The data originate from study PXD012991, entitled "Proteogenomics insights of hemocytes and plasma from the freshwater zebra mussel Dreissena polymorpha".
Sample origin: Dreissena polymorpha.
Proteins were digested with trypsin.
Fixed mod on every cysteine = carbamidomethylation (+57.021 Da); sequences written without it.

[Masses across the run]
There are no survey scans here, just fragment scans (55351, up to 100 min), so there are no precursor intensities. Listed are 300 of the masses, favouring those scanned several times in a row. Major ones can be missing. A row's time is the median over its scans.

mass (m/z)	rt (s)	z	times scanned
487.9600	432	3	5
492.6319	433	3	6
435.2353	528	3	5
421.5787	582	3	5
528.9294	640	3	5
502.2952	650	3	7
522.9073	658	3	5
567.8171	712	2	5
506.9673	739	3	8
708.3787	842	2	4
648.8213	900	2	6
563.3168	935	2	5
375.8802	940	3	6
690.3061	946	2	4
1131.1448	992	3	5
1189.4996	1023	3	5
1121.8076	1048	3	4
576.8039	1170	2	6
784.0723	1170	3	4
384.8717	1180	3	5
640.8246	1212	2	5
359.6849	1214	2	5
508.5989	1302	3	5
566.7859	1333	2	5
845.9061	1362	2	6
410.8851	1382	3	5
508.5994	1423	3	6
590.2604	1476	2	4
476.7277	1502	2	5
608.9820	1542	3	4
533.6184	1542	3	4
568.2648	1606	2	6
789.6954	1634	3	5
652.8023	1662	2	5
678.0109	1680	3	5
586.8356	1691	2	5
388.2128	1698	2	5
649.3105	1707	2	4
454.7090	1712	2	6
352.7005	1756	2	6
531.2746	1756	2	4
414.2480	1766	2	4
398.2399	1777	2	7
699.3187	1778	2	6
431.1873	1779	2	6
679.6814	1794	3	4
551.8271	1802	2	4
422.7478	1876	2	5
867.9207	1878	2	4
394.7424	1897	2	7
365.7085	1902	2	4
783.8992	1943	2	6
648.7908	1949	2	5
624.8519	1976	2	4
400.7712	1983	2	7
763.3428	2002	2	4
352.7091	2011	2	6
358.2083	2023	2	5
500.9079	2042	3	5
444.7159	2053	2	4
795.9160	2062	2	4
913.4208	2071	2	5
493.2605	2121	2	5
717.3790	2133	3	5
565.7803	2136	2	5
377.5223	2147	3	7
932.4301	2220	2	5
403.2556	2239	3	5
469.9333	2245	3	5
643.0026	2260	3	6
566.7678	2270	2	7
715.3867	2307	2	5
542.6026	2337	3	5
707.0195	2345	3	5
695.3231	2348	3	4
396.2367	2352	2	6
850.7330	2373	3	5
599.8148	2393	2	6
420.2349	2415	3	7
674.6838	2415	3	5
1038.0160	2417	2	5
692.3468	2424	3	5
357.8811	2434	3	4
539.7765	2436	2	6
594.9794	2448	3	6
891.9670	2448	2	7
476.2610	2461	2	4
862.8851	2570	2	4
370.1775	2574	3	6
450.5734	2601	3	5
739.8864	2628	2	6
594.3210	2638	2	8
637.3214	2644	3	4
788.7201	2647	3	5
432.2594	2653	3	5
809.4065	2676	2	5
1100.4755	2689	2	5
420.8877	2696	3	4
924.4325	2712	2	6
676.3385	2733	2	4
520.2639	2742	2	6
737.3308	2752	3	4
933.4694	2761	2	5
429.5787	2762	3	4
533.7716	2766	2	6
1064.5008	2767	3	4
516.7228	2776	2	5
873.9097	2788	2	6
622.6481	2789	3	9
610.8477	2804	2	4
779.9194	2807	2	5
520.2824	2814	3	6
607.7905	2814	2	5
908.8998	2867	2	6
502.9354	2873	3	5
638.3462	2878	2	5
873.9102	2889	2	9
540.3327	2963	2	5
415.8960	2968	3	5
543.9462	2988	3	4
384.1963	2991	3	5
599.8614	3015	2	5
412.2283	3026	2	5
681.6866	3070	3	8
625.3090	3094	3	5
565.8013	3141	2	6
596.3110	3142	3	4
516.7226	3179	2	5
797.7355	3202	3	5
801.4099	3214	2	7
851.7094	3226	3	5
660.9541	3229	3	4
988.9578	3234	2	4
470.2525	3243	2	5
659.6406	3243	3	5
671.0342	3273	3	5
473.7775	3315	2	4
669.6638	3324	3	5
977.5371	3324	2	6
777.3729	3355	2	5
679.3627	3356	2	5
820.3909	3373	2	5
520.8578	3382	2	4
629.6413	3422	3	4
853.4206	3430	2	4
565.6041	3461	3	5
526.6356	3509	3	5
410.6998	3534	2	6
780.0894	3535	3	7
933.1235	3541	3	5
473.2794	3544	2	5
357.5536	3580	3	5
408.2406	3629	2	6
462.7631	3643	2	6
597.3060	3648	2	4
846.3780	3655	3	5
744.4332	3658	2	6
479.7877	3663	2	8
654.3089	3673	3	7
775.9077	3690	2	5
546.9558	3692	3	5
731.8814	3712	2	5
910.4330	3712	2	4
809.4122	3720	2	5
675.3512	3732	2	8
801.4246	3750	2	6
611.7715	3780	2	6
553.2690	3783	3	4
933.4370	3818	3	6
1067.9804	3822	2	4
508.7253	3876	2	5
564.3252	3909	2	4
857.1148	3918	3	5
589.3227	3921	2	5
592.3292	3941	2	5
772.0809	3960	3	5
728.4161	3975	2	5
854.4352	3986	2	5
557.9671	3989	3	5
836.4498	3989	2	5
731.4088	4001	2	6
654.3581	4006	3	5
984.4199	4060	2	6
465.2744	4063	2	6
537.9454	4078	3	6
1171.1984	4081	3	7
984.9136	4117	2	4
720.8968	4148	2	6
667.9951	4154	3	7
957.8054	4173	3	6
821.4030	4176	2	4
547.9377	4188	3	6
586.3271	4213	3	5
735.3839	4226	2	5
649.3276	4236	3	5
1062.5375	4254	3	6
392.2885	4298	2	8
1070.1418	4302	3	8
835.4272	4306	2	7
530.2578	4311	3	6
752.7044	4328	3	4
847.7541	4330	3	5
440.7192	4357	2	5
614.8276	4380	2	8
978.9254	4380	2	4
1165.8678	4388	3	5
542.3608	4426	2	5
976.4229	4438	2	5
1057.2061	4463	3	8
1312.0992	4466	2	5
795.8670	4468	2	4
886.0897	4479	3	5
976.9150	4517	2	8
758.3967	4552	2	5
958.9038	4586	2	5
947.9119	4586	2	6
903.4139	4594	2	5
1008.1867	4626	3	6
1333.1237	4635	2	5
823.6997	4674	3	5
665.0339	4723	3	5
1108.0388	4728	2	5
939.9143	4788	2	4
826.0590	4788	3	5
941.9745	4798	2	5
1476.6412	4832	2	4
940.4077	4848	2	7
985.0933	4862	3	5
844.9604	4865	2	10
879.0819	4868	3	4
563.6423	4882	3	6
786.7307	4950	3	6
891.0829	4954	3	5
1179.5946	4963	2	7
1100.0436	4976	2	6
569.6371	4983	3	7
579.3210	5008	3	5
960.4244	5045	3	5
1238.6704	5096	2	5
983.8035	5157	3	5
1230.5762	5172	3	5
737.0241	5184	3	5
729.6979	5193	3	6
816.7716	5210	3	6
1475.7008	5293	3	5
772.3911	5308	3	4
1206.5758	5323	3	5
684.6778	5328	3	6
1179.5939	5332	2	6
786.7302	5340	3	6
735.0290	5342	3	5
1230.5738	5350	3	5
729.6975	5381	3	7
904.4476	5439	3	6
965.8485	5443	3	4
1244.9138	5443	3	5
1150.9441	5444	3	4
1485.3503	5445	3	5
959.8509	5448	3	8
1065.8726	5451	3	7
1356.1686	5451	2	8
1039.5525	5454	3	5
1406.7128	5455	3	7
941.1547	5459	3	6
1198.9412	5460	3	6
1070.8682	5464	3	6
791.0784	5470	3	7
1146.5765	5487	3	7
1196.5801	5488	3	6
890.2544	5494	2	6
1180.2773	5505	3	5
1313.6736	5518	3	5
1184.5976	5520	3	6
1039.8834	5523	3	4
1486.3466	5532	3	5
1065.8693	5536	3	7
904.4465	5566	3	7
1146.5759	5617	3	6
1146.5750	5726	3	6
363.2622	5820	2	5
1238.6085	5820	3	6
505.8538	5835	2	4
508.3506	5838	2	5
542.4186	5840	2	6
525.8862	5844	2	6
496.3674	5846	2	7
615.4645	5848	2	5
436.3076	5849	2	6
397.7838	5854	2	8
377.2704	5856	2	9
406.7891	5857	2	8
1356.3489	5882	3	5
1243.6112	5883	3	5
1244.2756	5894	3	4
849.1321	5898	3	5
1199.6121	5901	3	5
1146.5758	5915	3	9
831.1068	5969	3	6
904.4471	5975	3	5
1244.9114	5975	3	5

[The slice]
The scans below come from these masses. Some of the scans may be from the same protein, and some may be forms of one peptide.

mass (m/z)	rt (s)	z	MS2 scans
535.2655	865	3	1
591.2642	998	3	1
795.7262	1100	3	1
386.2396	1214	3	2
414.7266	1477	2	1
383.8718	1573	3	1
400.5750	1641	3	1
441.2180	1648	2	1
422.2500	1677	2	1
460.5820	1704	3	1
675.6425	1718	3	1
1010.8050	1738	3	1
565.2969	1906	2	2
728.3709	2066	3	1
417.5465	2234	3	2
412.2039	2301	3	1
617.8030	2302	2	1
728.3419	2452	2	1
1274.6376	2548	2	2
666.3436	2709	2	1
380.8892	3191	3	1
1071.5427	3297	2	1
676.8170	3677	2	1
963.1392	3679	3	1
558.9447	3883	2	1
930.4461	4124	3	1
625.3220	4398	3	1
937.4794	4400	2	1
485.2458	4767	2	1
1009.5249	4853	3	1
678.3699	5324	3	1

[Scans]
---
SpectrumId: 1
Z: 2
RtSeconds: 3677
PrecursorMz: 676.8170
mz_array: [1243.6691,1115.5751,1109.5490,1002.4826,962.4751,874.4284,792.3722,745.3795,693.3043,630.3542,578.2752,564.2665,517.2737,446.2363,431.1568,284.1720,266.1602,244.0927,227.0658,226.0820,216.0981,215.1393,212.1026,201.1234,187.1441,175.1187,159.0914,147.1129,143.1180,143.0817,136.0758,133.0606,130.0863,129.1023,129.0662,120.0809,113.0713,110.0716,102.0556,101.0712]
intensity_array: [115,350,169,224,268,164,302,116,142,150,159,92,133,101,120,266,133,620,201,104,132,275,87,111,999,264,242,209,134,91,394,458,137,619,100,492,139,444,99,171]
Fragment ions: 101.07 (imm(Q)), 110.07 (imm(H)), 120.08 (imm(F)), 129.10 (y(1)-H2O), 130.09 (y(1)-NH3), 136.08 (imm(Y)), 147.11 (y(1)), 216.10 (a(2)), 226.08 (b(2)-H2O), 227.07 (b(2)-NH3), 244.09 (b(2)), 266.16 (y(2)-H2O), 284.17 (y(2)), 431.16 (b(4)-NH3), 578.28 (y(4)), 693.30 (y(5)), 792.37 (y(6)), 962.48 (y(8)), 1109.55 (y(9))
Possible sequences:
1. DQFGIVDYMHK | 99%
Source protein: Protein disulfide-isomerase (DPMN_149511, A0A9D4J4R7)

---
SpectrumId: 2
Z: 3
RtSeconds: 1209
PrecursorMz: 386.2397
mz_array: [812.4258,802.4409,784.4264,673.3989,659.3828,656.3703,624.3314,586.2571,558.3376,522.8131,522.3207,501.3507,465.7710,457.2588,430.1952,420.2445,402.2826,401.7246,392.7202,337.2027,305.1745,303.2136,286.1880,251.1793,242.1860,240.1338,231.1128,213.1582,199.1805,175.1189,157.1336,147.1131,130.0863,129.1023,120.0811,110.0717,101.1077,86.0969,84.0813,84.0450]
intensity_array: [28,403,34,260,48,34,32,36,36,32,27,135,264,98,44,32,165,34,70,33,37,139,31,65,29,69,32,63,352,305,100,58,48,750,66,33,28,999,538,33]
Fragment ions: 84.05 (imm(E-H2O)), 84.08 (imm(K-NH3)), 86.10 (imm(L/I)), 101.11 (imm(K)), 175.12 (y(1)), 199.18 (a(2)), 242.19 (internal IK), 251.18 (y(4)^2), 286.19 (y(2)-NH3), 303.21 (y(2)), 337.20 (y(6)^2), 392.72 (y(7)-H2O^2), 401.72 (y(7)^2), 402.28 (y(3)), 430.20 (internal KEGD), 457.26 (y(8)-NH3^2), 465.77 (y(8)^2), 501.35 (y(4)), 673.40 (y(6)), 784.43 (y(7)-H2O), 802.44 (y(7))
Possible sequences:
1. LIKEGDVVKR | 99%
Source protein: ATPase F1/V1/A1 complex alpha/beta subunit N-terminal domain-containing protein (DPMN_112924, A0A9D4KHA9)

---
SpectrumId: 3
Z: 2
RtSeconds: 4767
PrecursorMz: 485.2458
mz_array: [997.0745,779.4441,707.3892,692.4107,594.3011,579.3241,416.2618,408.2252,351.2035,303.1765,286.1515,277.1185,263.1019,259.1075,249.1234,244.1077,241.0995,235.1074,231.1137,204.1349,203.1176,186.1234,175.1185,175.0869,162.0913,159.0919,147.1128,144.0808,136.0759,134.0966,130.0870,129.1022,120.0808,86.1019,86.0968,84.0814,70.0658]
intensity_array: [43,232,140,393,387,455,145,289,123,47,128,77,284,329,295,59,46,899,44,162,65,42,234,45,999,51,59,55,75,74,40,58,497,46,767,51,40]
Fragment ions: 84.08 (imm(K-NH3)), 86.10 (imm(L/I)), 120.08 (imm(F)), 129.10 (y(1)-H2O), 130.09 (y(1)-NH3), 147.11 (y(1)), 159.09 (imm(W)), 186.12 (y(2)-H2O), 204.13 (y(2)), 235.11 (a(2)), 244.11 (internal WG), 263.10 (b(2)), 351.20 (y(3)), 408.23 (y(4)), 594.30 (y(5)), 707.39 (y(6))
Possible sequences:
1. DFIWGFGK | 99%
Source protein: Phorbol-ester/DAG-type domain-containing protein (DPMN_041183, A0A9D4HVZ7)

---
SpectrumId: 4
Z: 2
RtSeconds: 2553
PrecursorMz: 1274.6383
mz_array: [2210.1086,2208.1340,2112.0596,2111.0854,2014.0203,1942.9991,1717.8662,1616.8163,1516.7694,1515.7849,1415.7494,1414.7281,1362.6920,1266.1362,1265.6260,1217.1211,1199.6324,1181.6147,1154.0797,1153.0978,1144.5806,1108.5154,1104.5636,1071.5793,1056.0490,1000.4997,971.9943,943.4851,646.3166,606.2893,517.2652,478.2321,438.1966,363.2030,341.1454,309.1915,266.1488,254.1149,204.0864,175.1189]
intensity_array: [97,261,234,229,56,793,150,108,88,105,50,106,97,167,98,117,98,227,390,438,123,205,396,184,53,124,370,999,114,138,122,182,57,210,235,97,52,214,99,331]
Fragment ions: 175.12 (y(1)), 266.15 (internal PPA), 341.15 (b(4)), 363.20 (internal PPPA), 438.20 (b(5)), 517.27 (y(4)), 606.29 (b(7)), 646.32 (y(5)), 943.49 (y(8)), 971.99 (y(17)^2), 1056.05 (y(19)^2), 1071.58 (y(9)), 1104.56 (y(20)^2), 1144.58 (y(21)-NH3^2), 1153.10 (y(21)^2), 1181.61 (y(22)^2), 1199.63 (y(10)), 1217.12 (y(23)^2), 1265.63 (p-H2O^2), 1266.14 (p-NH3^2), 1414.73 (y(12)), 1515.78 (y(13)), 1616.82 (y(14)), 1717.87 (y(15)), 1943.00 (y(17)), 2014.02 (y(18)), 2111.09 (y(19)), 2208.13 (y(20))
Possible sequences:
1. DAGPPPAPQTTTSQQKPSLENIDR | 75%

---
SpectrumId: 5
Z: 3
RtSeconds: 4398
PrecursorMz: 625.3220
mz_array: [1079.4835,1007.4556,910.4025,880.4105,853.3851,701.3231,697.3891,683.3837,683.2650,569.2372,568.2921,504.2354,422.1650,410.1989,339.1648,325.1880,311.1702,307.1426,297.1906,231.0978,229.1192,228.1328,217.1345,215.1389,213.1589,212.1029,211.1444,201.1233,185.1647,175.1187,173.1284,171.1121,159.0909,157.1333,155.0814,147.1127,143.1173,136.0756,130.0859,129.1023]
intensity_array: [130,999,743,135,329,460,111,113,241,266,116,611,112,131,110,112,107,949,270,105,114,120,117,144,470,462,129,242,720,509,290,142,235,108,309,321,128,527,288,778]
Fragment ions: 129.10 (y(1)-H2O), 130.09 (y(1)-NH3), 143.12 (internal GL-CO), 147.11 (y(1)), 155.08 (internal PG), 171.11 (internal GL), 185.16 (a(2)), 201.12 (internal LD-CO), 212.10 (internal PGG), 213.16 (b(2)), 228.13 (internal LN), 229.12 (internal LD), 307.14 (y(2)), 325.19 (internal PGGL), 422.17 (y(3)), 504.24 (y(9)^2), 569.24 (y(4)), 853.39 (y(7)), 910.40 (y(8)), 1007.46 (y(9))
Possible sequences:
1. VILDQGGLAPGGLNFDCK | 99%
Source protein: Xylose isomerase (DPMN_174955, A0A9D4E6C1)

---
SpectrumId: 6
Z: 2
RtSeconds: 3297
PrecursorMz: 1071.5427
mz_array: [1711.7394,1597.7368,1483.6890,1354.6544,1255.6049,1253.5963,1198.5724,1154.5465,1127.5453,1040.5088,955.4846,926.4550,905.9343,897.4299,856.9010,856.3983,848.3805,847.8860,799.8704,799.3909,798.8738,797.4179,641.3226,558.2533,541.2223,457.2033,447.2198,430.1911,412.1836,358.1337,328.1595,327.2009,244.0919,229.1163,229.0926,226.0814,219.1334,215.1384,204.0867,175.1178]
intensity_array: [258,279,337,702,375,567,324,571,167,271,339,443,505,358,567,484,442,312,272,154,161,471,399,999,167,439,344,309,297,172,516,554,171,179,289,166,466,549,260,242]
Fragment ions: 215.14 (internal IT), 219.13 (y(2)), 226.08 (internal EN-H2O), 229.09 (internal NN), 229.12 (b(2)), 244.09 (internal EN), 327.20 (internal PTK), 328.16 (internal NNV), 358.13 (internal ENN), 412.18 (b(4)-H2O), 430.19 (b(4)), 457.20 (internal VENN), 541.22 (b(5)-NH3), 558.25 (b(5)), 799.39 (b(16)^2), 847.89 (b(17)-NH3^2), 848.38 (b(17)-NH3^2 isotope), 856.40 (b(17)^2), 856.90 (b(17)^2 isotope), 897.43 (b(18)-NH3^2), 905.93 (b(18)^2), 955.48 (b(9)), 1127.55 (b(11)), 1198.57 (b(12)), 1255.60 (b(13)), 1354.65 (b(14)), 1483.69 (b(15)), 1597.74 (b(16))
Possible sequences:
1. LDSNQPTKADGAGVENNVITV | 99%
Source protein: 5'-AMP-activated protein kinase subunit beta-1 (DPMN_093875, A0A9D4L4X5)

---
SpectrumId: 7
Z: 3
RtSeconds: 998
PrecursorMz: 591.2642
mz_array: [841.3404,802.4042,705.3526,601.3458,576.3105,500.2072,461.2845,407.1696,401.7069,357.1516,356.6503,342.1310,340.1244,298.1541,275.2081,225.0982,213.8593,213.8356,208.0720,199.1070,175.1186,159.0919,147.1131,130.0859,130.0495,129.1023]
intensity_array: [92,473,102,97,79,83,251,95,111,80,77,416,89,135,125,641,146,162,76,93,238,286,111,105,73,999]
Fragment ions: 129.10 (y(1)-H2O), 130.09 (y(1)-NH3), 147.11 (y(1)), 159.09 (imm(W)), 225.10 (b(2)), 275.21 (y(2)), 340.12 (b(3)), 342.13 (internal PED), 356.65 (b(6)^2), 401.71 (y(6)^2), 461.28 (y(3)), 576.31 (y(4)), 705.35 (y(5)), 802.40 (y(6)), 841.34 (b(7))
Possible sequences:
1. SHDKEDEEPEDWKK | 99%
Source protein: Uncharacterized protein (DPMN_045064, A0A9D4HX05)

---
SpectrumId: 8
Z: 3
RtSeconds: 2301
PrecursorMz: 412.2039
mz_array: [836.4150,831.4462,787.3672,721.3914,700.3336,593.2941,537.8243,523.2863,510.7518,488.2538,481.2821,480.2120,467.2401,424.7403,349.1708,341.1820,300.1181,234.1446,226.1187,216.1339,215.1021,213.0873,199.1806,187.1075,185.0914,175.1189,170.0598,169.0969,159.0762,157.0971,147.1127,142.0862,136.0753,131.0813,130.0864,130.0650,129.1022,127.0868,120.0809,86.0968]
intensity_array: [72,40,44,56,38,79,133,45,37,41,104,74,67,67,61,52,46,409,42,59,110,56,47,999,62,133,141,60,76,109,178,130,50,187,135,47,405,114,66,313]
Fragment ions: 86.10 (imm(L/I)), 129.10 (y(1)-H2O), 130.09 (y(1)-NH3), 147.11 (y(1)), 157.10 (internal SP-CO), 185.09 (internal SP), 187.11 (a(2)), 213.09 (internal PD), 215.10 (b(2)), 216.13 (y(2)-H2O), 234.14 (y(2)), 300.12 (internal SPD), 341.18 (internal PDK), 349.17 (y(3)), 467.24 (y(8)^2), 480.21 (y(4)), 488.25 (internal DKLM), 510.75 (y(9)^2), 593.29 (y(5)), 700.33 (internal PDKLMD), 721.39 (y(6)), 836.42 (y(7))
Possible sequences:
1. DVSPDKLMDSK | 99%
Source protein: MSP domain-containing protein (DPMN_178182, A0A9D4IJM6)

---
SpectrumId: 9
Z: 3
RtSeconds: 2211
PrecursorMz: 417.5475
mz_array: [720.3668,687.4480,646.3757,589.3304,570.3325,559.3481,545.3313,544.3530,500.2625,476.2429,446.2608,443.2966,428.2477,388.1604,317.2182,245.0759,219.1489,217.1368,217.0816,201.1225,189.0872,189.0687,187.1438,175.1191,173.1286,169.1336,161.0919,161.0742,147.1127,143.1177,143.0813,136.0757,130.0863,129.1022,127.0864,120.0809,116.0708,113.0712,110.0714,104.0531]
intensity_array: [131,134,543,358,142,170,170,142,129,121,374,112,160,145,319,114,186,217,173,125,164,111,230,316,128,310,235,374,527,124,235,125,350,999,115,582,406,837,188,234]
Fragment ions: 104.05 (imm(M)), 129.10 (y(1)-H2O), 130.09 (y(1)-NH3), 147.11 (y(1)), 161.09 (a(2)), 189.09 (b(2)), 317.22 (y(3)), 428.25 (y(4)-H2O), 446.26 (y(4)), 559.35 (y(5))
Possible sequences:
1. STDEMKIEGLK | 99%
Source protein: 5'-AMP-activated protein kinase subunit beta-1 (DPMN_093875, A0A9D4L4X5)

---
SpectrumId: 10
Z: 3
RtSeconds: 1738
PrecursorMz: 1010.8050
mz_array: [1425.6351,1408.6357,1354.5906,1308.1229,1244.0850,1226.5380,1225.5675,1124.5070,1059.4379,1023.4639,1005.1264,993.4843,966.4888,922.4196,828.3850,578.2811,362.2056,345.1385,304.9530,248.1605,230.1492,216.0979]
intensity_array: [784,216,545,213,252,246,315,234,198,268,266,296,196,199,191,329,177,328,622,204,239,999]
Fragment ions: 216.10 (b(2)), 230.15 (y(2)-H2O), 248.16 (y(2)), 345.14 (b(3)), 362.21 (y(3)), 578.28 (y(5)), 922.42 (y(8)), 1023.46 (y(9)), 1124.51 (y(10)), 1225.57 (y(11)), 1354.59 (y(12)), 1425.64 (y(13))
Possible sequences:
1. NTEAKEETIETETKAETTTNTESENTK picked at isotope +1 | 90%
Source protein: 5'-AMP-activated protein kinase subunit beta-1 (DPMN_093875, A0A9D4L4X5)

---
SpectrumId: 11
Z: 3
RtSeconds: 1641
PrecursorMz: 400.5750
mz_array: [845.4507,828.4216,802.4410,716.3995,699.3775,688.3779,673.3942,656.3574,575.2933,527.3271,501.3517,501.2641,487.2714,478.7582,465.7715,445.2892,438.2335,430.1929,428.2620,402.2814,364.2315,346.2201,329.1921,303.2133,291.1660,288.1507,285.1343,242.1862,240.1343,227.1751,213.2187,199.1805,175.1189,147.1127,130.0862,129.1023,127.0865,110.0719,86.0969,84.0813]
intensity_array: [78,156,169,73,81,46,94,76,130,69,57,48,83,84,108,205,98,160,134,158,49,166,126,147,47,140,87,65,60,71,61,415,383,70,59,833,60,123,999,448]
Against scan 2, this peptide measures about 43.01 Da heavier. Shared peaks include scan 2's y(1). Moved by the same mass, divided by the ion's charge: scan 2's y(2) to 346.22, y(3) to 445.29, y(6) to 716.40, y(7) to 845.45, y(8)^2 to 487.27.
Fragment ions: 84.08 (imm(K-NH3)), 86.10 (imm(L/I)), 175.12 (y(1)), 199.18 (a(2)), 227.18 (b(2)), 242.19 (internal IK), 329.19 (y(2)-NH3), 346.22 (y(2)), 428.26 (y(3)-NH3), 430.19 (internal KEGD), 445.29 (y(3)), 478.76 (y(8)-NH3^2), 487.27 (y(8)^2), 527.33 (y(4)-NH3), 656.36 (b(6)), 699.38 (y(6)-NH3), 716.40 (y(6)), 828.42 (y(7)-NH3), 845.45 (y(7))
Possible sequences:
1. LIKEGDVVK(carb)R | 85%
Source protein: ATPase F1/V1/A1 complex alpha/beta subunit N-terminal domain-containing protein (DPMN_112924, A0A9D4KHA9)

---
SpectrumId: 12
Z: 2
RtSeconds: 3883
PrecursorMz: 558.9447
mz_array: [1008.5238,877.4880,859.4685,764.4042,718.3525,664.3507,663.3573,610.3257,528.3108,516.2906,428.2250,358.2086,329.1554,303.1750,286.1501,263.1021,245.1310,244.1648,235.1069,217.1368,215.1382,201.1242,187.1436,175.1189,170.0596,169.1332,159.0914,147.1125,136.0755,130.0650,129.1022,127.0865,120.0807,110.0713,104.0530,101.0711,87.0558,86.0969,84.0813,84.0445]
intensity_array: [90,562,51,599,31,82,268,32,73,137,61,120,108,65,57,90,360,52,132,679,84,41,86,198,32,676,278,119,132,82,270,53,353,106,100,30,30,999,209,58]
Fragment ions: no ion series assigned
Possible sequences: none found

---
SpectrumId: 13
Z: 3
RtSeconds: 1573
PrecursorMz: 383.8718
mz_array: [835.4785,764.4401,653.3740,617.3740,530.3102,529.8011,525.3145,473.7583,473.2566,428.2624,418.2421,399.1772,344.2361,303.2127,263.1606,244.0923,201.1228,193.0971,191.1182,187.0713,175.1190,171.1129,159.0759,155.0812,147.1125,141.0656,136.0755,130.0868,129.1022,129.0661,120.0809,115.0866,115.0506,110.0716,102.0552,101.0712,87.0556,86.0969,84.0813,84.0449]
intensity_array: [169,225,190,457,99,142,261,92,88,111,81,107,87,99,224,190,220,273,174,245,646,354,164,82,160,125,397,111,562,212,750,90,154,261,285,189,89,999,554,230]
Fragment ions: 84.04 (imm(E-H2O)), 84.08 (imm(K-NH3)), 86.10 (imm(L/I)), 87.06 (imm(N)), 101.07 (a(2)), 102.06 (imm(E)), 120.08 (imm(F)), 129.07 (b(2)), 175.12 (y(1)), 244.09 (internal GGE), 303.21 (y(2)), 418.24 (y(7)^2), 473.76 (y(8)-H2O^2), 617.37 (y(5)), 764.44 (y(6)), 835.48 (y(7))
Possible sequences:
1. AGGEAFSNLKR | 99%
Source protein: Friend leukemia integration 1 transcription factor (DPMN_152371, A0A9D4J7V1)

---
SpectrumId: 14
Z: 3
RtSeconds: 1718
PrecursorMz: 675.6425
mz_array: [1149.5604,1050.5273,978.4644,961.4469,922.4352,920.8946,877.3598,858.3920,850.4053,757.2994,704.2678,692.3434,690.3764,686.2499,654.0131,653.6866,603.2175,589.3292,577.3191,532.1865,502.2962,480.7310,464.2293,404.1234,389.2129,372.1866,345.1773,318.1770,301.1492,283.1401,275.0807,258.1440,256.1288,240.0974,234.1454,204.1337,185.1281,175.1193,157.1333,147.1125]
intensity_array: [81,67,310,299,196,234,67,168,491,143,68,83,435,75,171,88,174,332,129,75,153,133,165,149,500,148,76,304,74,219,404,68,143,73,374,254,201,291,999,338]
Fragment ions: 147.11 (y(1)), 157.13 (a(2)), 185.13 (b(2)), 234.15 (y(2)), 345.18 (y(3)-H2O), 464.23 (y(4)), 577.32 (y(5)), 692.34 (y(6)), 920.89 (y(16)^2), 922.44 (y(8)), 1050.53 (y(9))
Possible sequences:
1. AISDTNEDEKTEDITESK | 90%
Source protein: 5'-AMP-activated protein kinase subunit beta-1 (DPMN_093875, A0A9D4L4X5)

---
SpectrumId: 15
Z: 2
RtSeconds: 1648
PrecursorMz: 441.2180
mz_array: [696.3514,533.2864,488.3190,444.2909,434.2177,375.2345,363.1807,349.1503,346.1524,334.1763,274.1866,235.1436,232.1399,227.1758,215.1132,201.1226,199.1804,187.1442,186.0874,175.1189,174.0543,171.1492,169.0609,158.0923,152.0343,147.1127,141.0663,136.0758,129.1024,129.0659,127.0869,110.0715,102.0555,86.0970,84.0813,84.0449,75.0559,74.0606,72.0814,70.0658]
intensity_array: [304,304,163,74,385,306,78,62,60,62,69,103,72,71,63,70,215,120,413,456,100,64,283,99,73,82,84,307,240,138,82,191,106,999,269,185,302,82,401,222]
Fragment ions: 72.08 (imm(V)), 84.04 (imm(Q-NH3)), 136.08 (imm(Y)), 158.09 (a(2)), 169.06 (b(2)-NH3), 175.12 (y(1)), 186.09 (b(2)), 215.11 (y(2)-NH3), 232.14 (y(2)), 334.18 (internal YVA), 346.15 (y(3)-NH3), 349.15 (b(3)), 363.18 (y(3)), 434.22 (y(4)), 533.29 (y(5)), 696.35 (y(6))
Possible sequences:
1. GQYVAMGR | 99%
Source protein: Uncharacterized protein (DPMN_045064, A0A9D4HX05)

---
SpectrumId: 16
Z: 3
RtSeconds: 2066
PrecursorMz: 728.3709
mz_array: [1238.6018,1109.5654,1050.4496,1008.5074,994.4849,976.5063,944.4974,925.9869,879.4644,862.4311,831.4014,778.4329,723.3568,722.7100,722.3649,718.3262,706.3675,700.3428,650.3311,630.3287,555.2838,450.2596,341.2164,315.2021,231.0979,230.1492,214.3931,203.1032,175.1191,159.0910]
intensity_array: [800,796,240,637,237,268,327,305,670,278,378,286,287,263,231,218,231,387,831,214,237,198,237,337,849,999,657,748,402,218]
Fragment ions: 203.10 (a(2)), 230.15 (y(2)-H2O), 231.10 (b(2)), 450.26 (y(4)), 555.28 (y(10)^2), 650.33 (y(6)), 718.33 (b(6)), 722.36 (p-NH3^3), 778.43 (y(7)), 831.40 (b(7)), 879.46 (y(8)), 925.99 (y(16)^2), 944.50 (b(8)), 976.51 (y(17)^2), 1008.51 (y(9)), 1109.57 (y(10)), 1238.60 (y(11))
Possible sequences:
1. TETKEEIIETETKAETTTK picked at isotope +1 | 99%
Source protein: 5'-AMP-activated protein kinase subunit beta-1 (DPMN_093875, A0A9D4L4X5)

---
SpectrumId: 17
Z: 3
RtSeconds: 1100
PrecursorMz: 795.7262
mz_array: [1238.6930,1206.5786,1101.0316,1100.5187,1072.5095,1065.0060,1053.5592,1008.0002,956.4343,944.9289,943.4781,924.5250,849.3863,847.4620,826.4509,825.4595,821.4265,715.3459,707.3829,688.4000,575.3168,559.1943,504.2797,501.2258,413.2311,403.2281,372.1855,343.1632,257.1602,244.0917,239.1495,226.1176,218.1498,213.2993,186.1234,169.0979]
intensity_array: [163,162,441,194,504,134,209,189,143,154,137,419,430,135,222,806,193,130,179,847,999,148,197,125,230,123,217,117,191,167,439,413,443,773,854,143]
Fragment ions: 169.10 (b(2)-NH3), 186.12 (b(2)), 218.15 (y(2)), 239.15 (b(3)-H2O), 244.09 (internal EN), 257.16 (b(3)), 372.19 (b(4)), 403.23 (y(4)), 413.23 (y(8)^2), 501.23 (b(5)), 504.28 (y(5)), 575.32 (y(6)), 688.40 (y(7)), 821.43 (y(16)^2), 825.46 (y(8)), 849.39 (b(16)^2), 924.53 (y(9)), 1053.56 (y(10)), 1065.01 (y(20)^2), 1100.52 (y(21)^2), 1238.69 (y(12))
Possible sequences:
1. GKADENETQSSGKEVHIATNAAK | 99%
Source protein: 5'-AMP-activated protein kinase subunit beta-1 (DPMN_093875, A0A9D4L4X5)

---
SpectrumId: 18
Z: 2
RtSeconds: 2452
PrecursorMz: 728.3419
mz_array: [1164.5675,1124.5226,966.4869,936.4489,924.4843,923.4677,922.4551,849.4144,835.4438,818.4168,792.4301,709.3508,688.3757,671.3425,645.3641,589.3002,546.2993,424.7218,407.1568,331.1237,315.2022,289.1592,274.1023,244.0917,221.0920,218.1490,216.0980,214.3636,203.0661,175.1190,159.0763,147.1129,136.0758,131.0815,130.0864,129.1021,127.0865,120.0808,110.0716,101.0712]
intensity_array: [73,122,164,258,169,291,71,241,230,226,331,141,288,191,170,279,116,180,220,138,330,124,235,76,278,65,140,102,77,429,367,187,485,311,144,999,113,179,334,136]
Fragment ions: 129.10 (y(1)-H2O), 130.09 (y(1)-NH3), 136.08 (imm(Y)), 147.11 (y(1)), 218.15 (y(2)), 221.09 (b(2)), 244.09 (internal GAD), 315.20 (y(3)), 407.16 (b(4)), 849.41 (y(9)), 936.45 (y(10)), 1164.57 (y(12))
Possible sequences:
1. YGADLSGSSMATPAK | 99%
Source protein: Friend leukemia integration 1 transcription factor (DPMN_152371, A0A9D4J7V1)

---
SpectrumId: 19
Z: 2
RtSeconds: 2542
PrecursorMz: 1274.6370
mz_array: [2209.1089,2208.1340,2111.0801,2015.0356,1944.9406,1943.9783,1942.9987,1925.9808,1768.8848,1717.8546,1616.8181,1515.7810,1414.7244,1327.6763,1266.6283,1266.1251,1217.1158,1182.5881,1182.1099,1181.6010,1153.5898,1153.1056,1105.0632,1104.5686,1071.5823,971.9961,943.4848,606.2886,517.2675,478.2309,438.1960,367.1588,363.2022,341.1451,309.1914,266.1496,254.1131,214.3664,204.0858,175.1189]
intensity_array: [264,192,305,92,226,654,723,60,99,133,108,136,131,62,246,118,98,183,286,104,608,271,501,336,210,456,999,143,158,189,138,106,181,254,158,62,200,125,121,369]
Fragment ions: 175.12 (y(1)), 266.15 (internal PPA), 341.15 (b(4)), 363.20 (internal PPPA), 438.20 (b(5)), 517.27 (y(4)), 606.29 (b(7)), 943.48 (y(8)), 972.00 (y(17)^2), 1071.58 (y(9)), 1104.57 (y(20)^2), 1105.06 (y(20)^2 isotope), 1153.11 (y(21)^2), 1181.60 (y(22)^2), 1182.11 (y(22)^2 isotope), 1182.59 (y(10)-NH3), 1217.12 (y(23)^2), 1266.13 (p-NH3^2), 1266.63 (p-NH3^2 isotope), 1327.68 (y(11)), 1414.72 (y(12)), 1515.78 (y(13)), 1616.82 (y(14)), 1717.85 (y(15)), 1925.98 (y(17)-NH3), 1943.00 (y(17)), 2111.08 (y(19)), 2208.13 (y(20))
Possible sequences:
1. DAGPPPAPQTTTSQQKPSLENIDR | 75%

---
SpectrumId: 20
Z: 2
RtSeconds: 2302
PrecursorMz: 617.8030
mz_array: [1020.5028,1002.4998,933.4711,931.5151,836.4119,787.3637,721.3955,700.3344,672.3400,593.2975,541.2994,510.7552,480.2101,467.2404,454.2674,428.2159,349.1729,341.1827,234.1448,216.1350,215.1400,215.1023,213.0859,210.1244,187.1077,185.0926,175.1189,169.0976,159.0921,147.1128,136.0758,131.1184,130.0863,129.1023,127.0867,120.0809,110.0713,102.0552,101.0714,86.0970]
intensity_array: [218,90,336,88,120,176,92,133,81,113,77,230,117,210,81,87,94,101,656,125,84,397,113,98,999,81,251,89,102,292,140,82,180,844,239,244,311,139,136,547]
The same neutral mass as scan 8, at another charge and at about the same time. Recurring here: scan 8's y(2), y(3), y(4), y(5), y(6), y(7), y(8)^2 and y(9)^2.
Fragment ions: 86.10 (imm(L/I)), 129.10 (y(1)-H2O), 130.09 (y(1)-NH3), 147.11 (y(1)), 185.09 (internal SP), 187.11 (a(2)), 213.09 (internal PD), 215.10 (b(2)), 216.14 (y(2)-H2O), 234.14 (y(2)), 341.18 (internal PDK), 349.17 (y(3)), 428.22 (internal SPDK), 454.27 (internal PDKL), 467.24 (y(8)^2), 480.21 (y(4)), 510.76 (y(9)^2), 593.30 (y(5)), 700.33 (internal PDKLMD), 721.40 (y(6)), 836.41 (y(7)), 933.47 (y(8)), 1002.50 (y(9)-H2O), 1020.50 (y(9))
Possible sequences:
1. DVSPDKLMDSK | 99%
Source protein: MSP domain-containing protein (DPMN_178182, A0A9D4IJM6)

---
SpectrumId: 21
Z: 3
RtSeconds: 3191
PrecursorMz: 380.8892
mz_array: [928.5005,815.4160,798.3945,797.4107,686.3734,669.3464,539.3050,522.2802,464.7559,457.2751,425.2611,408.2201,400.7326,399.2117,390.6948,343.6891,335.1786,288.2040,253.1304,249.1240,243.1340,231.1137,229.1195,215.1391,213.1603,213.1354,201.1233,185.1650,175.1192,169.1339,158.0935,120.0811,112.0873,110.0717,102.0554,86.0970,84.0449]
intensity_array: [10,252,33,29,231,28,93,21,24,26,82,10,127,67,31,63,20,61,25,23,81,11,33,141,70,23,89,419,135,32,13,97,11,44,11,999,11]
Fragment ions: 84.04 (imm(E-H2O)), 86.10 (imm(L/I)), 102.06 (imm(E)), 110.07 (imm(H)), 112.09 (imm(R-NH3)), 120.08 (imm(F)), 158.09 (y(1)-NH3), 175.12 (y(1)), 185.17 (a(2)), 213.14 (y(3)^2), 213.16 (b(2)), 215.14 (internal IE-CO), 243.13 (internal IE), 288.20 (y(2)), 335.18 (y(5)-NH3^2), 343.69 (y(5)^2), 399.21 (y(6)-H2O^2), 425.26 (y(3)), 464.76 (y(7)^2), 522.28 (y(4)-NH3), 539.31 (y(4)), 669.35 (y(5)-NH3), 686.37 (y(5)), 797.41 (y(6)-H2O), 798.39 (y(6)-NH3), 815.42 (y(6)), 928.50 (y(7))
Possible sequences:
1. LVIEFNHLR | 99%
Source protein: V-type proton ATPase subunit (DPMN_193103, A0A9D4B7X2)

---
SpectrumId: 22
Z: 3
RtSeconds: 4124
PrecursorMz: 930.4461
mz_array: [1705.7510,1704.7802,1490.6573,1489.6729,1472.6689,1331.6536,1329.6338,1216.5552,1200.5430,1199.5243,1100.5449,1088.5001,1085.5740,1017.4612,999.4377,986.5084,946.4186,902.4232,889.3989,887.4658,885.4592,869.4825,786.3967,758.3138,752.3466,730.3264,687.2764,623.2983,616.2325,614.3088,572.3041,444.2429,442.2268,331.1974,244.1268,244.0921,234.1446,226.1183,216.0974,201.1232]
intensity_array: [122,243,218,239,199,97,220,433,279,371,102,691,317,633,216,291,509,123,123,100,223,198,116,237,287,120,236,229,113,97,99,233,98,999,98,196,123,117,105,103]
Fragment ions: 201.12 (b(2)), 216.10 (internal SQ), 234.14 (y(2)), 244.09 (internal DQ), 244.13 (internal KD), 331.20 (y(3)), 442.23 (y(4)-H2O), 444.24 (b(4)), 572.30 (b(5)), 623.30 (y(5)), 752.35 (y(6)), 889.40 (y(7)), 902.42 (y(16)^2), 946.42 (y(8)), 986.51 (b(9)), 999.44 (y(9)-H2O), 1017.46 (y(9)), 1085.57 (b(10)), 1088.50 (y(10)), 1199.52 (y(11)-NH3), 1216.56 (y(11)), 1329.63 (y(12)), 1472.67 (y(13)-NH3), 1489.67 (y(13)), 1704.78 (y(15))
Possible sequences:
1. TVKDQLETAVSQCIQAAGHEYEPSK | 90%
Source protein: Vacuolar protein sorting-associated protein 16 homolog (DPMN_074824, A0A9D3YFQ0)

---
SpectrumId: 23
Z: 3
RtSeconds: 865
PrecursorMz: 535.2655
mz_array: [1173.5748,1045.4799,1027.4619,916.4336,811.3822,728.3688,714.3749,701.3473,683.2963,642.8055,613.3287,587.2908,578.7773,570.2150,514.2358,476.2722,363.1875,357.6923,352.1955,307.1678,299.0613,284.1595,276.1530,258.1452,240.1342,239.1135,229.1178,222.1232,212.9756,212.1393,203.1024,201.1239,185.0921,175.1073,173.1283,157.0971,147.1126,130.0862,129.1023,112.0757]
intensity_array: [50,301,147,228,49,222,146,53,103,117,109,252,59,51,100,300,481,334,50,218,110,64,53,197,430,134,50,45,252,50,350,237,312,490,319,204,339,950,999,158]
Fragment ions: 129.10 (y(1)-H2O), 130.09 (y(1)-NH3), 147.11 (y(1)), 173.13 (internal TV-CO), 175.11 (a(2)), 185.09 (b(2)-H2O), 201.12 (internal TV), 203.10 (b(2)), 229.12 (internal VE), 239.11 (internal TH), 258.15 (y(2)-H2O), 276.15 (y(2)), 284.16 (b(3)-H2O), 307.17 (y(5)^2), 352.20 (internal THI), 357.69 (y(6)^2), 363.19 (y(3)), 476.27 (y(4)), 514.24 (y(9)-H2O^2), 578.78 (y(10)-NH3^2), 587.29 (y(10)^2), 613.33 (y(5)), 642.81 (y(11)-H2O^2), 701.35 (y(12)^2), 714.37 (y(6)), 916.43 (y(8)), 1027.46 (y(9)-H2O), 1045.48 (y(9)), 1173.57 (y(10))
Possible sequences:
1. TTVEKESDTHISEK | 99%
Source protein: 5'-AMP-activated protein kinase subunit beta-1 (DPMN_093875, A0A9D4L4X5)

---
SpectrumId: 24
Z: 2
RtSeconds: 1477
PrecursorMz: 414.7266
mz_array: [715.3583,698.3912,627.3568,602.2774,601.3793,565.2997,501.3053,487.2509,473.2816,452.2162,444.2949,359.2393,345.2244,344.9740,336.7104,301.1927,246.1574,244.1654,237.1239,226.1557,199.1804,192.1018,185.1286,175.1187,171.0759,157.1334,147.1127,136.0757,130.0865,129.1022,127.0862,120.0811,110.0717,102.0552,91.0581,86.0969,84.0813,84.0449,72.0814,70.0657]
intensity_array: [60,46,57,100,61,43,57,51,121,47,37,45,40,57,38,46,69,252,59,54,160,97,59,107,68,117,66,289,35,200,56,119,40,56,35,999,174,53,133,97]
Fragment ions: 70.07 (imm(P)), 84.04 (imm(E-H2O)), 84.08 (imm(K-NH3)), 86.10 (imm(L/I)), 102.06 (imm(E)), 129.10 (y(1)-H2O), 130.09 (y(1)-NH3), 147.11 (y(1)), 199.18 (a(2)), 226.16 (y(2)-H2O), 244.17 (y(2)), 487.25 (y(4)), 602.28 (y(5)), 715.36 (y(6))
Possible sequences:
1. LLDNEPK | 99%
Source protein: Vacuolar protein sorting-associated protein 16 homolog (DPMN_074824, A0A9D3YFQ0)

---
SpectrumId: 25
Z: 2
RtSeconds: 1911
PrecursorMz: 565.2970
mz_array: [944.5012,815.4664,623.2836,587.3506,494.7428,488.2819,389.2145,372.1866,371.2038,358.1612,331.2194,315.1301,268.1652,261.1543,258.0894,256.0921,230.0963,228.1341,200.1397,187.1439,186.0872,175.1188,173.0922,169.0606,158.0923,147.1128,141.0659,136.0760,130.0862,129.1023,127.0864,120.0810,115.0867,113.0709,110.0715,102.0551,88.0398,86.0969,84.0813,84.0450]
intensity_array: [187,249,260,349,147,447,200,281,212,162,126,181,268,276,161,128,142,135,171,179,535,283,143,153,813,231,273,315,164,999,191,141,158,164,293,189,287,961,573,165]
Fragment ions: 84.05 (imm(E-H2O)), 84.08 (imm(K-NH3)), 86.10 (imm(L/I)), 88.04 (imm(D)), 102.06 (imm(E)), 129.10 (y(1)-H2O), 130.09 (y(1)-NH3), 147.11 (y(1)), 158.09 (a(2)), 169.06 (b(2)-NH3), 186.09 (b(2)), 200.14 (internal VQ-CO), 228.13 (internal VQ), 261.15 (y(2)), 315.13 (b(3)), 358.16 (internal EDI), 371.20 (y(3)-H2O), 372.19 (y(3)-NH3), 389.21 (y(3)), 488.28 (y(4)), 587.35 (y(5)), 815.47 (y(7)), 944.50 (y(8))
Possible sequences:
1. NAEDIVVQNK | 99%
Source protein: 5'-AMP-activated protein kinase subunit beta-1 (DPMN_093875, A0A9D4L4X5)

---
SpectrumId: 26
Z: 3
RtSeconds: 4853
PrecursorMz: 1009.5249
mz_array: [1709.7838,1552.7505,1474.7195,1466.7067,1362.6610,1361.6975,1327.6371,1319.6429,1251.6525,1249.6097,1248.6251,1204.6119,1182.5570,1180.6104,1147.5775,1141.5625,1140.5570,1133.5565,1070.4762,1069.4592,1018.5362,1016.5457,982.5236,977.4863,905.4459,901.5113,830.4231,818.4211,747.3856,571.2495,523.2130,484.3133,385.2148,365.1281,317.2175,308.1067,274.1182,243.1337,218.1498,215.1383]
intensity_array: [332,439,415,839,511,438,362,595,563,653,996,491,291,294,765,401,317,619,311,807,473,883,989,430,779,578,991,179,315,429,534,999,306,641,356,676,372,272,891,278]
Fragment ions: 215.14 (internal IT), 218.15 (y(2)), 243.13 (internal LE), 317.22 (y(3)), 484.31 (b(4)), 571.25 (internal PTAWD), 901.51 (y(9)), 982.52 (b(10)), 1016.55 (y(10)), 1147.58 (y(11)), 1180.61 (b(12)), 1248.63 (y(12)), 1251.65 (b(13)), 1319.64 (y(26)-H2O^2), 1361.70 (y(13)), 1552.75 (b(15))
Possible sequences:
1. KLEIPGADSAPTAWDIITMDGQSQALVAK | 90%
Source protein: Vacuolar protein sorting-associated protein 16 homolog (DPMN_074824, A0A9D3YFQ0)
Probable co-eluting peptide: FCGWFDADLSATGLEEAK, 2+, precursor 1008.95. Ions: 308.11 (b(2)), 365.13 (b(3)), 747.39 (y(7)), 818.42 (y(8)), 1018.54 (y(10)), 1204.61 (y(12)), 1466.71 (y(14))

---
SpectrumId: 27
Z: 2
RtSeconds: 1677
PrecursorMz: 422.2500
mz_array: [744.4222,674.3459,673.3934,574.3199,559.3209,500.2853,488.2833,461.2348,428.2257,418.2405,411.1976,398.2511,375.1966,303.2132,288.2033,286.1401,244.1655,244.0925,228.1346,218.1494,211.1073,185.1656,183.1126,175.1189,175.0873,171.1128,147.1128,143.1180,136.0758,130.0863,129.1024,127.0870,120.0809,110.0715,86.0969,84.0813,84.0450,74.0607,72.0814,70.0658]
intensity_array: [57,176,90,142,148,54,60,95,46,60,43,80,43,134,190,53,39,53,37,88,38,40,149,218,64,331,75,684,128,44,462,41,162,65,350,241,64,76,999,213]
Fragment ions: 72.08 (imm(V)), 84.05 (imm(E-H2O)), 84.08 (imm(K-NH3)), 86.10 (imm(L/I)), 129.10 (y(1)-H2O), 130.09 (y(1)-NH3), 143.12 (a(2)), 147.11 (y(1)), 171.11 (b(2)), 218.15 (y(2)), 228.13 (internal LN), 244.09 (internal NE), 461.23 (y(4)), 574.32 (y(5)), 673.39 (y(6)), 744.42 (y(7))
Possible sequences:
1. VAVLNEAK | 99%
Source protein: Vacuolar protein sorting-associated protein 16 homolog (DPMN_074824, A0A9D3YFQ0)
Probable co-eluting peptide: AVDALAER, 2+, precursor 422.73. Ions: 175.12 (y(1)), 286.14 (b(3)), 375.20 (y(3)), 488.28 (y(4)), 559.32 (y(5)), 674.35 (y(6))

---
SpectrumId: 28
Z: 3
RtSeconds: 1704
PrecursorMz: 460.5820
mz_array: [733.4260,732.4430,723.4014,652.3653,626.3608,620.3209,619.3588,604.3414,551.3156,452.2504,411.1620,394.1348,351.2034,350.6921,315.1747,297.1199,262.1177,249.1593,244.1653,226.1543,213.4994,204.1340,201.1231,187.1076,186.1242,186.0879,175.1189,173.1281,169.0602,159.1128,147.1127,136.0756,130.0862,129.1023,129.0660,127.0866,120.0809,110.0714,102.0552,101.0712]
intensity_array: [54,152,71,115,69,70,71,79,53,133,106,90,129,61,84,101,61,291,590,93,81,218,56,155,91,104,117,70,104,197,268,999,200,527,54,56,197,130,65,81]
Fragment ions: 110.07 (imm(H)), 120.08 (imm(F)), 129.10 (y(1)-H2O), 130.09 (y(1)-NH3), 136.08 (imm(Y)), 147.11 (y(1)), 173.13 (internal TV-CO), 186.12 (y(2)-H2O), 187.11 (y(2)-NH3), 201.12 (internal TV), 204.13 (y(2)), 249.16 (a(2)), 351.20 (y(3)), 452.25 (y(4)), 551.32 (y(5)), 652.37 (y(6)), 723.40 (y(7))
Possible sequences:
1. YLKDHATVTFGK | 99%
Source protein: Protein disulfide-isomerase (DPMN_149511, A0A9D4J4R7)

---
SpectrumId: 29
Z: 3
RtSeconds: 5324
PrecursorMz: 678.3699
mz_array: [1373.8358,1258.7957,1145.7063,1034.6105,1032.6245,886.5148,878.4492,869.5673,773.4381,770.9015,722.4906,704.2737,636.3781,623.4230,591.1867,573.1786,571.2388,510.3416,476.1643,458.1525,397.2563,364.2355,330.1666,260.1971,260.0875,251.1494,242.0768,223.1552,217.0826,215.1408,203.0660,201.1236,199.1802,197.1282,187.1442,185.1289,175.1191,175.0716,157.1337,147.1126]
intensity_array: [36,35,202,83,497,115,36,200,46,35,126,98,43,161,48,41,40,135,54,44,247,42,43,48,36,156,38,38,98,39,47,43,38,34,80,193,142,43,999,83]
Fragment ions: 147.11 (y(1)), 157.13 (a(2)), 175.07 (internal DS-CO), 185.13 (b(2)), 203.07 (internal DS), 217.08 (internal DT), 223.16 (internal LH-CO), 242.08 (internal DSG-H2O), 251.15 (internal LH), 260.09 (internal DSG), 260.20 (y(2)), 330.17 (internal TDL), 364.24 (internal LLH), 397.26 (y(3)), 510.34 (y(4)), 623.42 (y(5)), 722.49 (y(6)), 869.57 (y(7)), 878.45 (b(16)-H2O^2), 1032.62 (y(8)), 1145.71 (y(9)), 1258.80 (y(10)), 1373.84 (y(11))
Possible sequences:
1. AIDSGDTDLIYFVLLHLK | 99%
Source protein: Vacuolar protein sorting-associated protein 16 homolog (DPMN_074824, A0A9D3YFQ0)

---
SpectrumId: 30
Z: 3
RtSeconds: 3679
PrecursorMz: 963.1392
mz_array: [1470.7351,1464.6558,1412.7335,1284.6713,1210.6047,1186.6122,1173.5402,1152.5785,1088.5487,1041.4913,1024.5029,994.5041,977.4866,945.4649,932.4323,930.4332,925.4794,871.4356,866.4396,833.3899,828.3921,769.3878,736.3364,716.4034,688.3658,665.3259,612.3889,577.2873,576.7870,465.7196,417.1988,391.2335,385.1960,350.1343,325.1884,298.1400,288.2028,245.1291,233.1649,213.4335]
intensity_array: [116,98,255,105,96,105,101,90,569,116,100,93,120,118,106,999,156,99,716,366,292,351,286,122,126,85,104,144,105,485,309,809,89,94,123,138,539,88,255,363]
Fragment ions: 233.16 (a(2)), 325.19 (internal PVQ), 385.20 (y(7)-CH4SO^2), 417.20 (y(7)^2), 465.72 (y(8)^2), 665.33 (internal PLSTHE), 736.34 (y(6)), 769.39 (y(7)-CH4SO), 833.39 (y(7)), 866.44 (y(8)-CH4SO), 925.48 (b(8)), 930.43 (y(8)), 994.50 (y(9)-CH4SO), 1088.55 (b(9)), 1173.54 (y(10)), 1284.67 (b(11)), 1412.73 (b(12))
Possible sequences:
1. FLPLSTHEYPVQVTTDQPPPESM(ox)TR picked at isotope +1 | 90%
Source protein: Friend leukemia integration 1 transcription factor (DPMN_152371, A0A9D4J7V1)

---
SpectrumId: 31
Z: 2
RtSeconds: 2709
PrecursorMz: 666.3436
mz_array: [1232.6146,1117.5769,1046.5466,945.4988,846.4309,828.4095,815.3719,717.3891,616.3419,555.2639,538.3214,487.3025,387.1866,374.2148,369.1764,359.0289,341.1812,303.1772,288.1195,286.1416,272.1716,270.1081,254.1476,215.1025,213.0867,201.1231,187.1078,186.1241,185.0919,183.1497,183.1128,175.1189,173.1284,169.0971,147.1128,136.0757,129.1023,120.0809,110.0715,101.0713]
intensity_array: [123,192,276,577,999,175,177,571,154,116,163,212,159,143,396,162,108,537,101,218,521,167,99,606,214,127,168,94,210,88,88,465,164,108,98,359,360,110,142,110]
Fragment ions: 101.07 (imm(Q)), 173.13 (internal TV-CO), 175.12 (y(1)), 183.11 (internal TV-H2O), 187.11 (a(2)), 201.12 (internal TV), 215.10 (b(2)), 270.11 (internal DAT-H2O), 286.14 (b(3)), 288.12 (internal DAT), 303.18 (y(2)), 369.18 (b(4)-H2O), 374.21 (y(3)), 387.19 (b(4)), 487.30 (y(4)), 616.34 (y(5)), 717.39 (y(6)), 846.43 (y(7)), 945.50 (y(8)), 1046.55 (y(9)), 1117.58 (y(10)), 1232.61 (y(11))
Possible sequences:
1. VDATVETELAQR | 99%
Source protein: Protein disulfide-isomerase (DPMN_149511, A0A9D4J4R7)

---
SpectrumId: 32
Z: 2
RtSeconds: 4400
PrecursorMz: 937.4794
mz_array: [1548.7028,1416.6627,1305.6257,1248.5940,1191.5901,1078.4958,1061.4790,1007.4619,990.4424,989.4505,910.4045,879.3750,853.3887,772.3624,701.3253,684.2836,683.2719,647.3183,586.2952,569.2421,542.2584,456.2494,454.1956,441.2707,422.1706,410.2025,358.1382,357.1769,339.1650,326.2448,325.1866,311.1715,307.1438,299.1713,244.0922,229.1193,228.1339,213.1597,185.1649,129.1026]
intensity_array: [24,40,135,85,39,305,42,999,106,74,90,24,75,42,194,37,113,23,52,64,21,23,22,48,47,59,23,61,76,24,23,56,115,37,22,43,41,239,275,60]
Same neutral mass as scan 5, in a different charge state and at about the same time. Recurring here: scan 5's b(2), y(2), y(3), y(4), y(7), y(8) and y(9).
Fragment ions: 129.10 (y(1)-H2O), 185.16 (a(2)), 213.16 (b(2)), 228.13 (internal LN), 229.12 (internal LD), 244.09 (internal DQ), 299.17 (internal GGLA), 307.14 (y(2)), 325.19 (internal PGGL), 326.24 (b(3)), 357.18 (internal LDQ), 358.14 (internal DQGG), 422.17 (y(3)), 441.27 (b(4)), 569.24 (y(4)), 586.30 (internal PGGLNF), 683.27 (y(5)), 853.39 (y(7)), 910.40 (y(8)), 989.45 (y(9)-H2O), 990.44 (y(9)-NH3), 1007.46 (y(9)), 1061.48 (y(10)-NH3), 1078.50 (y(10)), 1191.59 (y(11)), 1248.59 (y(12)), 1305.63 (y(13)), 1416.66 (y(14)-NH3), 1548.70 (y(15))
Possible sequences:
1. VILDQGGLAPGGLNFDCK | 99%
Source protein: Xylose isomerase (DPMN_174955, A0A9D4E6C1)

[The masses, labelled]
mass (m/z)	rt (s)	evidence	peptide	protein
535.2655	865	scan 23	TTVEKESDTHISEK	5'-AMP-activated protein kinase subunit beta-1 (A0A9D4L4X5)
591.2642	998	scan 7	SHDKEDEEPEDWKK	Uncharacterized protein (A0A9D4HX05)
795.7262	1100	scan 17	GKADENETQSSGKEVHIATNAAK	5'-AMP-activated protein kinase subunit beta-1 (A0A9D4L4X5)
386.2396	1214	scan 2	LIKEGDVVKR	ATPase F1/V1/A1 complex alpha/beta subunit N-terminal domain-containing protein (A0A9D4KHA9)
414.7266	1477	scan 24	LLDNEPK	Vacuolar protein sorting-associated protein 16 homolog (A0A9D3YFQ0)
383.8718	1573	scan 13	AGGEAFSNLKR	Friend leukemia integration 1 transcription factor (A0A9D4J7V1)
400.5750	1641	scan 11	LIKEGDVVK(carb)R	ATPase F1/V1/A1 complex alpha/beta subunit N-terminal domain-containing protein (A0A9D4KHA9)
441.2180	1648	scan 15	GQYVAMGR	Uncharacterized protein (A0A9D4HX05)
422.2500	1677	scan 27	VAVLNEAK	Vacuolar protein sorting-associated protein 16 homolog (A0A9D3YFQ0)
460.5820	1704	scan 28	YLKDHATVTFGK	Protein disulfide-isomerase (A0A9D4J4R7)
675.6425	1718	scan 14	AISDTNEDEKTEDITESK	5'-AMP-activated protein kinase subunit beta-1 (A0A9D4L4X5)
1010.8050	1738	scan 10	NTEAKEETIETETKAETTTNTESENTK picked at isotope +1	5'-AMP-activated protein kinase subunit beta-1 (A0A9D4L4X5)
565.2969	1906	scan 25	NAEDIVVQNK	5'-AMP-activated protein kinase subunit beta-1 (A0A9D4L4X5)
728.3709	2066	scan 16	TETKEEIIETETKAETTTK picked at isotope +1	5'-AMP-activated protein kinase subunit beta-1 (A0A9D4L4X5)
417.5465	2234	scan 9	STDEMKIEGLK	5'-AMP-activated protein kinase subunit beta-1 (A0A9D4L4X5)
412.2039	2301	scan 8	DVSPDKLMDSK	MSP domain-containing protein (A0A9D4IJM6)
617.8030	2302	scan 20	DVSPDKLMDSK	MSP domain-containing protein (A0A9D4IJM6)
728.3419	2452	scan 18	YGADLSGSSMATPAK	Friend leukemia integration 1 transcription factor (A0A9D4J7V1)
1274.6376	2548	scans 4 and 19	DAGPPPAPQTTTSQQKPSLENIDR (uncertain)	-
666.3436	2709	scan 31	VDATVETELAQR	Protein disulfide-isomerase (A0A9D4J4R7)
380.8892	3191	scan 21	LVIEFNHLR	V-type proton ATPase subunit (A0A9D4B7X2)
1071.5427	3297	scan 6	LDSNQPTKADGAGVENNVITV	5'-AMP-activated protein kinase subunit beta-1 (A0A9D4L4X5)
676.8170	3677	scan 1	DQFGIVDYMHK	Protein disulfide-isomerase (A0A9D4J4R7)
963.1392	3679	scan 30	FLPLSTHEYPVQVTTDQPPPESM(ox)TR picked at isotope +1	Friend leukemia integration 1 transcription factor (A0A9D4J7V1)
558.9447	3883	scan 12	unassigned	-
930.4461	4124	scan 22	TVKDQLETAVSQCIQAAGHEYEPSK	Vacuolar protein sorting-associated protein 16 homolog (A0A9D3YFQ0)
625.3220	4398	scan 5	VILDQGGLAPGGLNFDCK	Xylose isomerase (A0A9D4E6C1)
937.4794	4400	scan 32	VILDQGGLAPGGLNFDCK	Xylose isomerase (A0A9D4E6C1)
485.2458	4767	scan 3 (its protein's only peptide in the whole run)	DFIWGFGK	Phorbol-ester/DAG-type domain-containing protein (A0A9D4HVZ7) (rests on one peptide)
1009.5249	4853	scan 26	KLEIPGADSAPTAWDIITMDGQSQALVAK	Vacuolar protein sorting-associated protein 16 homolog (A0A9D3YFQ0)
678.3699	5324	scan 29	AIDSGDTDLIYFVLLHLK	Vacuolar protein sorting-associated protein 16 homolog (A0A9D3YFQ0)

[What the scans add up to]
- Scans 1, 28 and 31: 3 peptides of Protein disulfide-isomerase (DPMN_149511, A0A9D4J4R7). These scans cover residues 238-249, 274-284 and 632-643 of its 649 residues.
- Scans 6, 9, 10, 14, 16, 17, 23 and 25: 8 peptides of 5'-AMP-activated protein kinase subunit beta-1 (DPMN_093875, A0A9D4L4X5). These scans cover residues 118-155, 184-202, 221-234, 289-298, 309-331, 357-374 and 458-478 of its 478 residues.
- Scans 7 and 15: 2 peptides of Uncharacterized protein (DPMN_045064, A0A9D4HX05). These scans cover residues 102-115 and 286-293 of its 298 residues.
- Scans 13, 18 and 30: 3 peptides of Friend leukemia integration 1 transcription factor (DPMN_152371, A0A9D4J7V1). These scans cover residues 229-253, 399-409 and 416-430 of its 779 residues.
- Scans 22, 24, 26, 27 and 29: 5 peptides of Vacuolar protein sorting-associated protein 16 homolog (DPMN_074824, A0A9D3YFQ0). These scans cover residues 160-188, 356-380, 523-529, 550-567 and 632-639 of its 652 residues.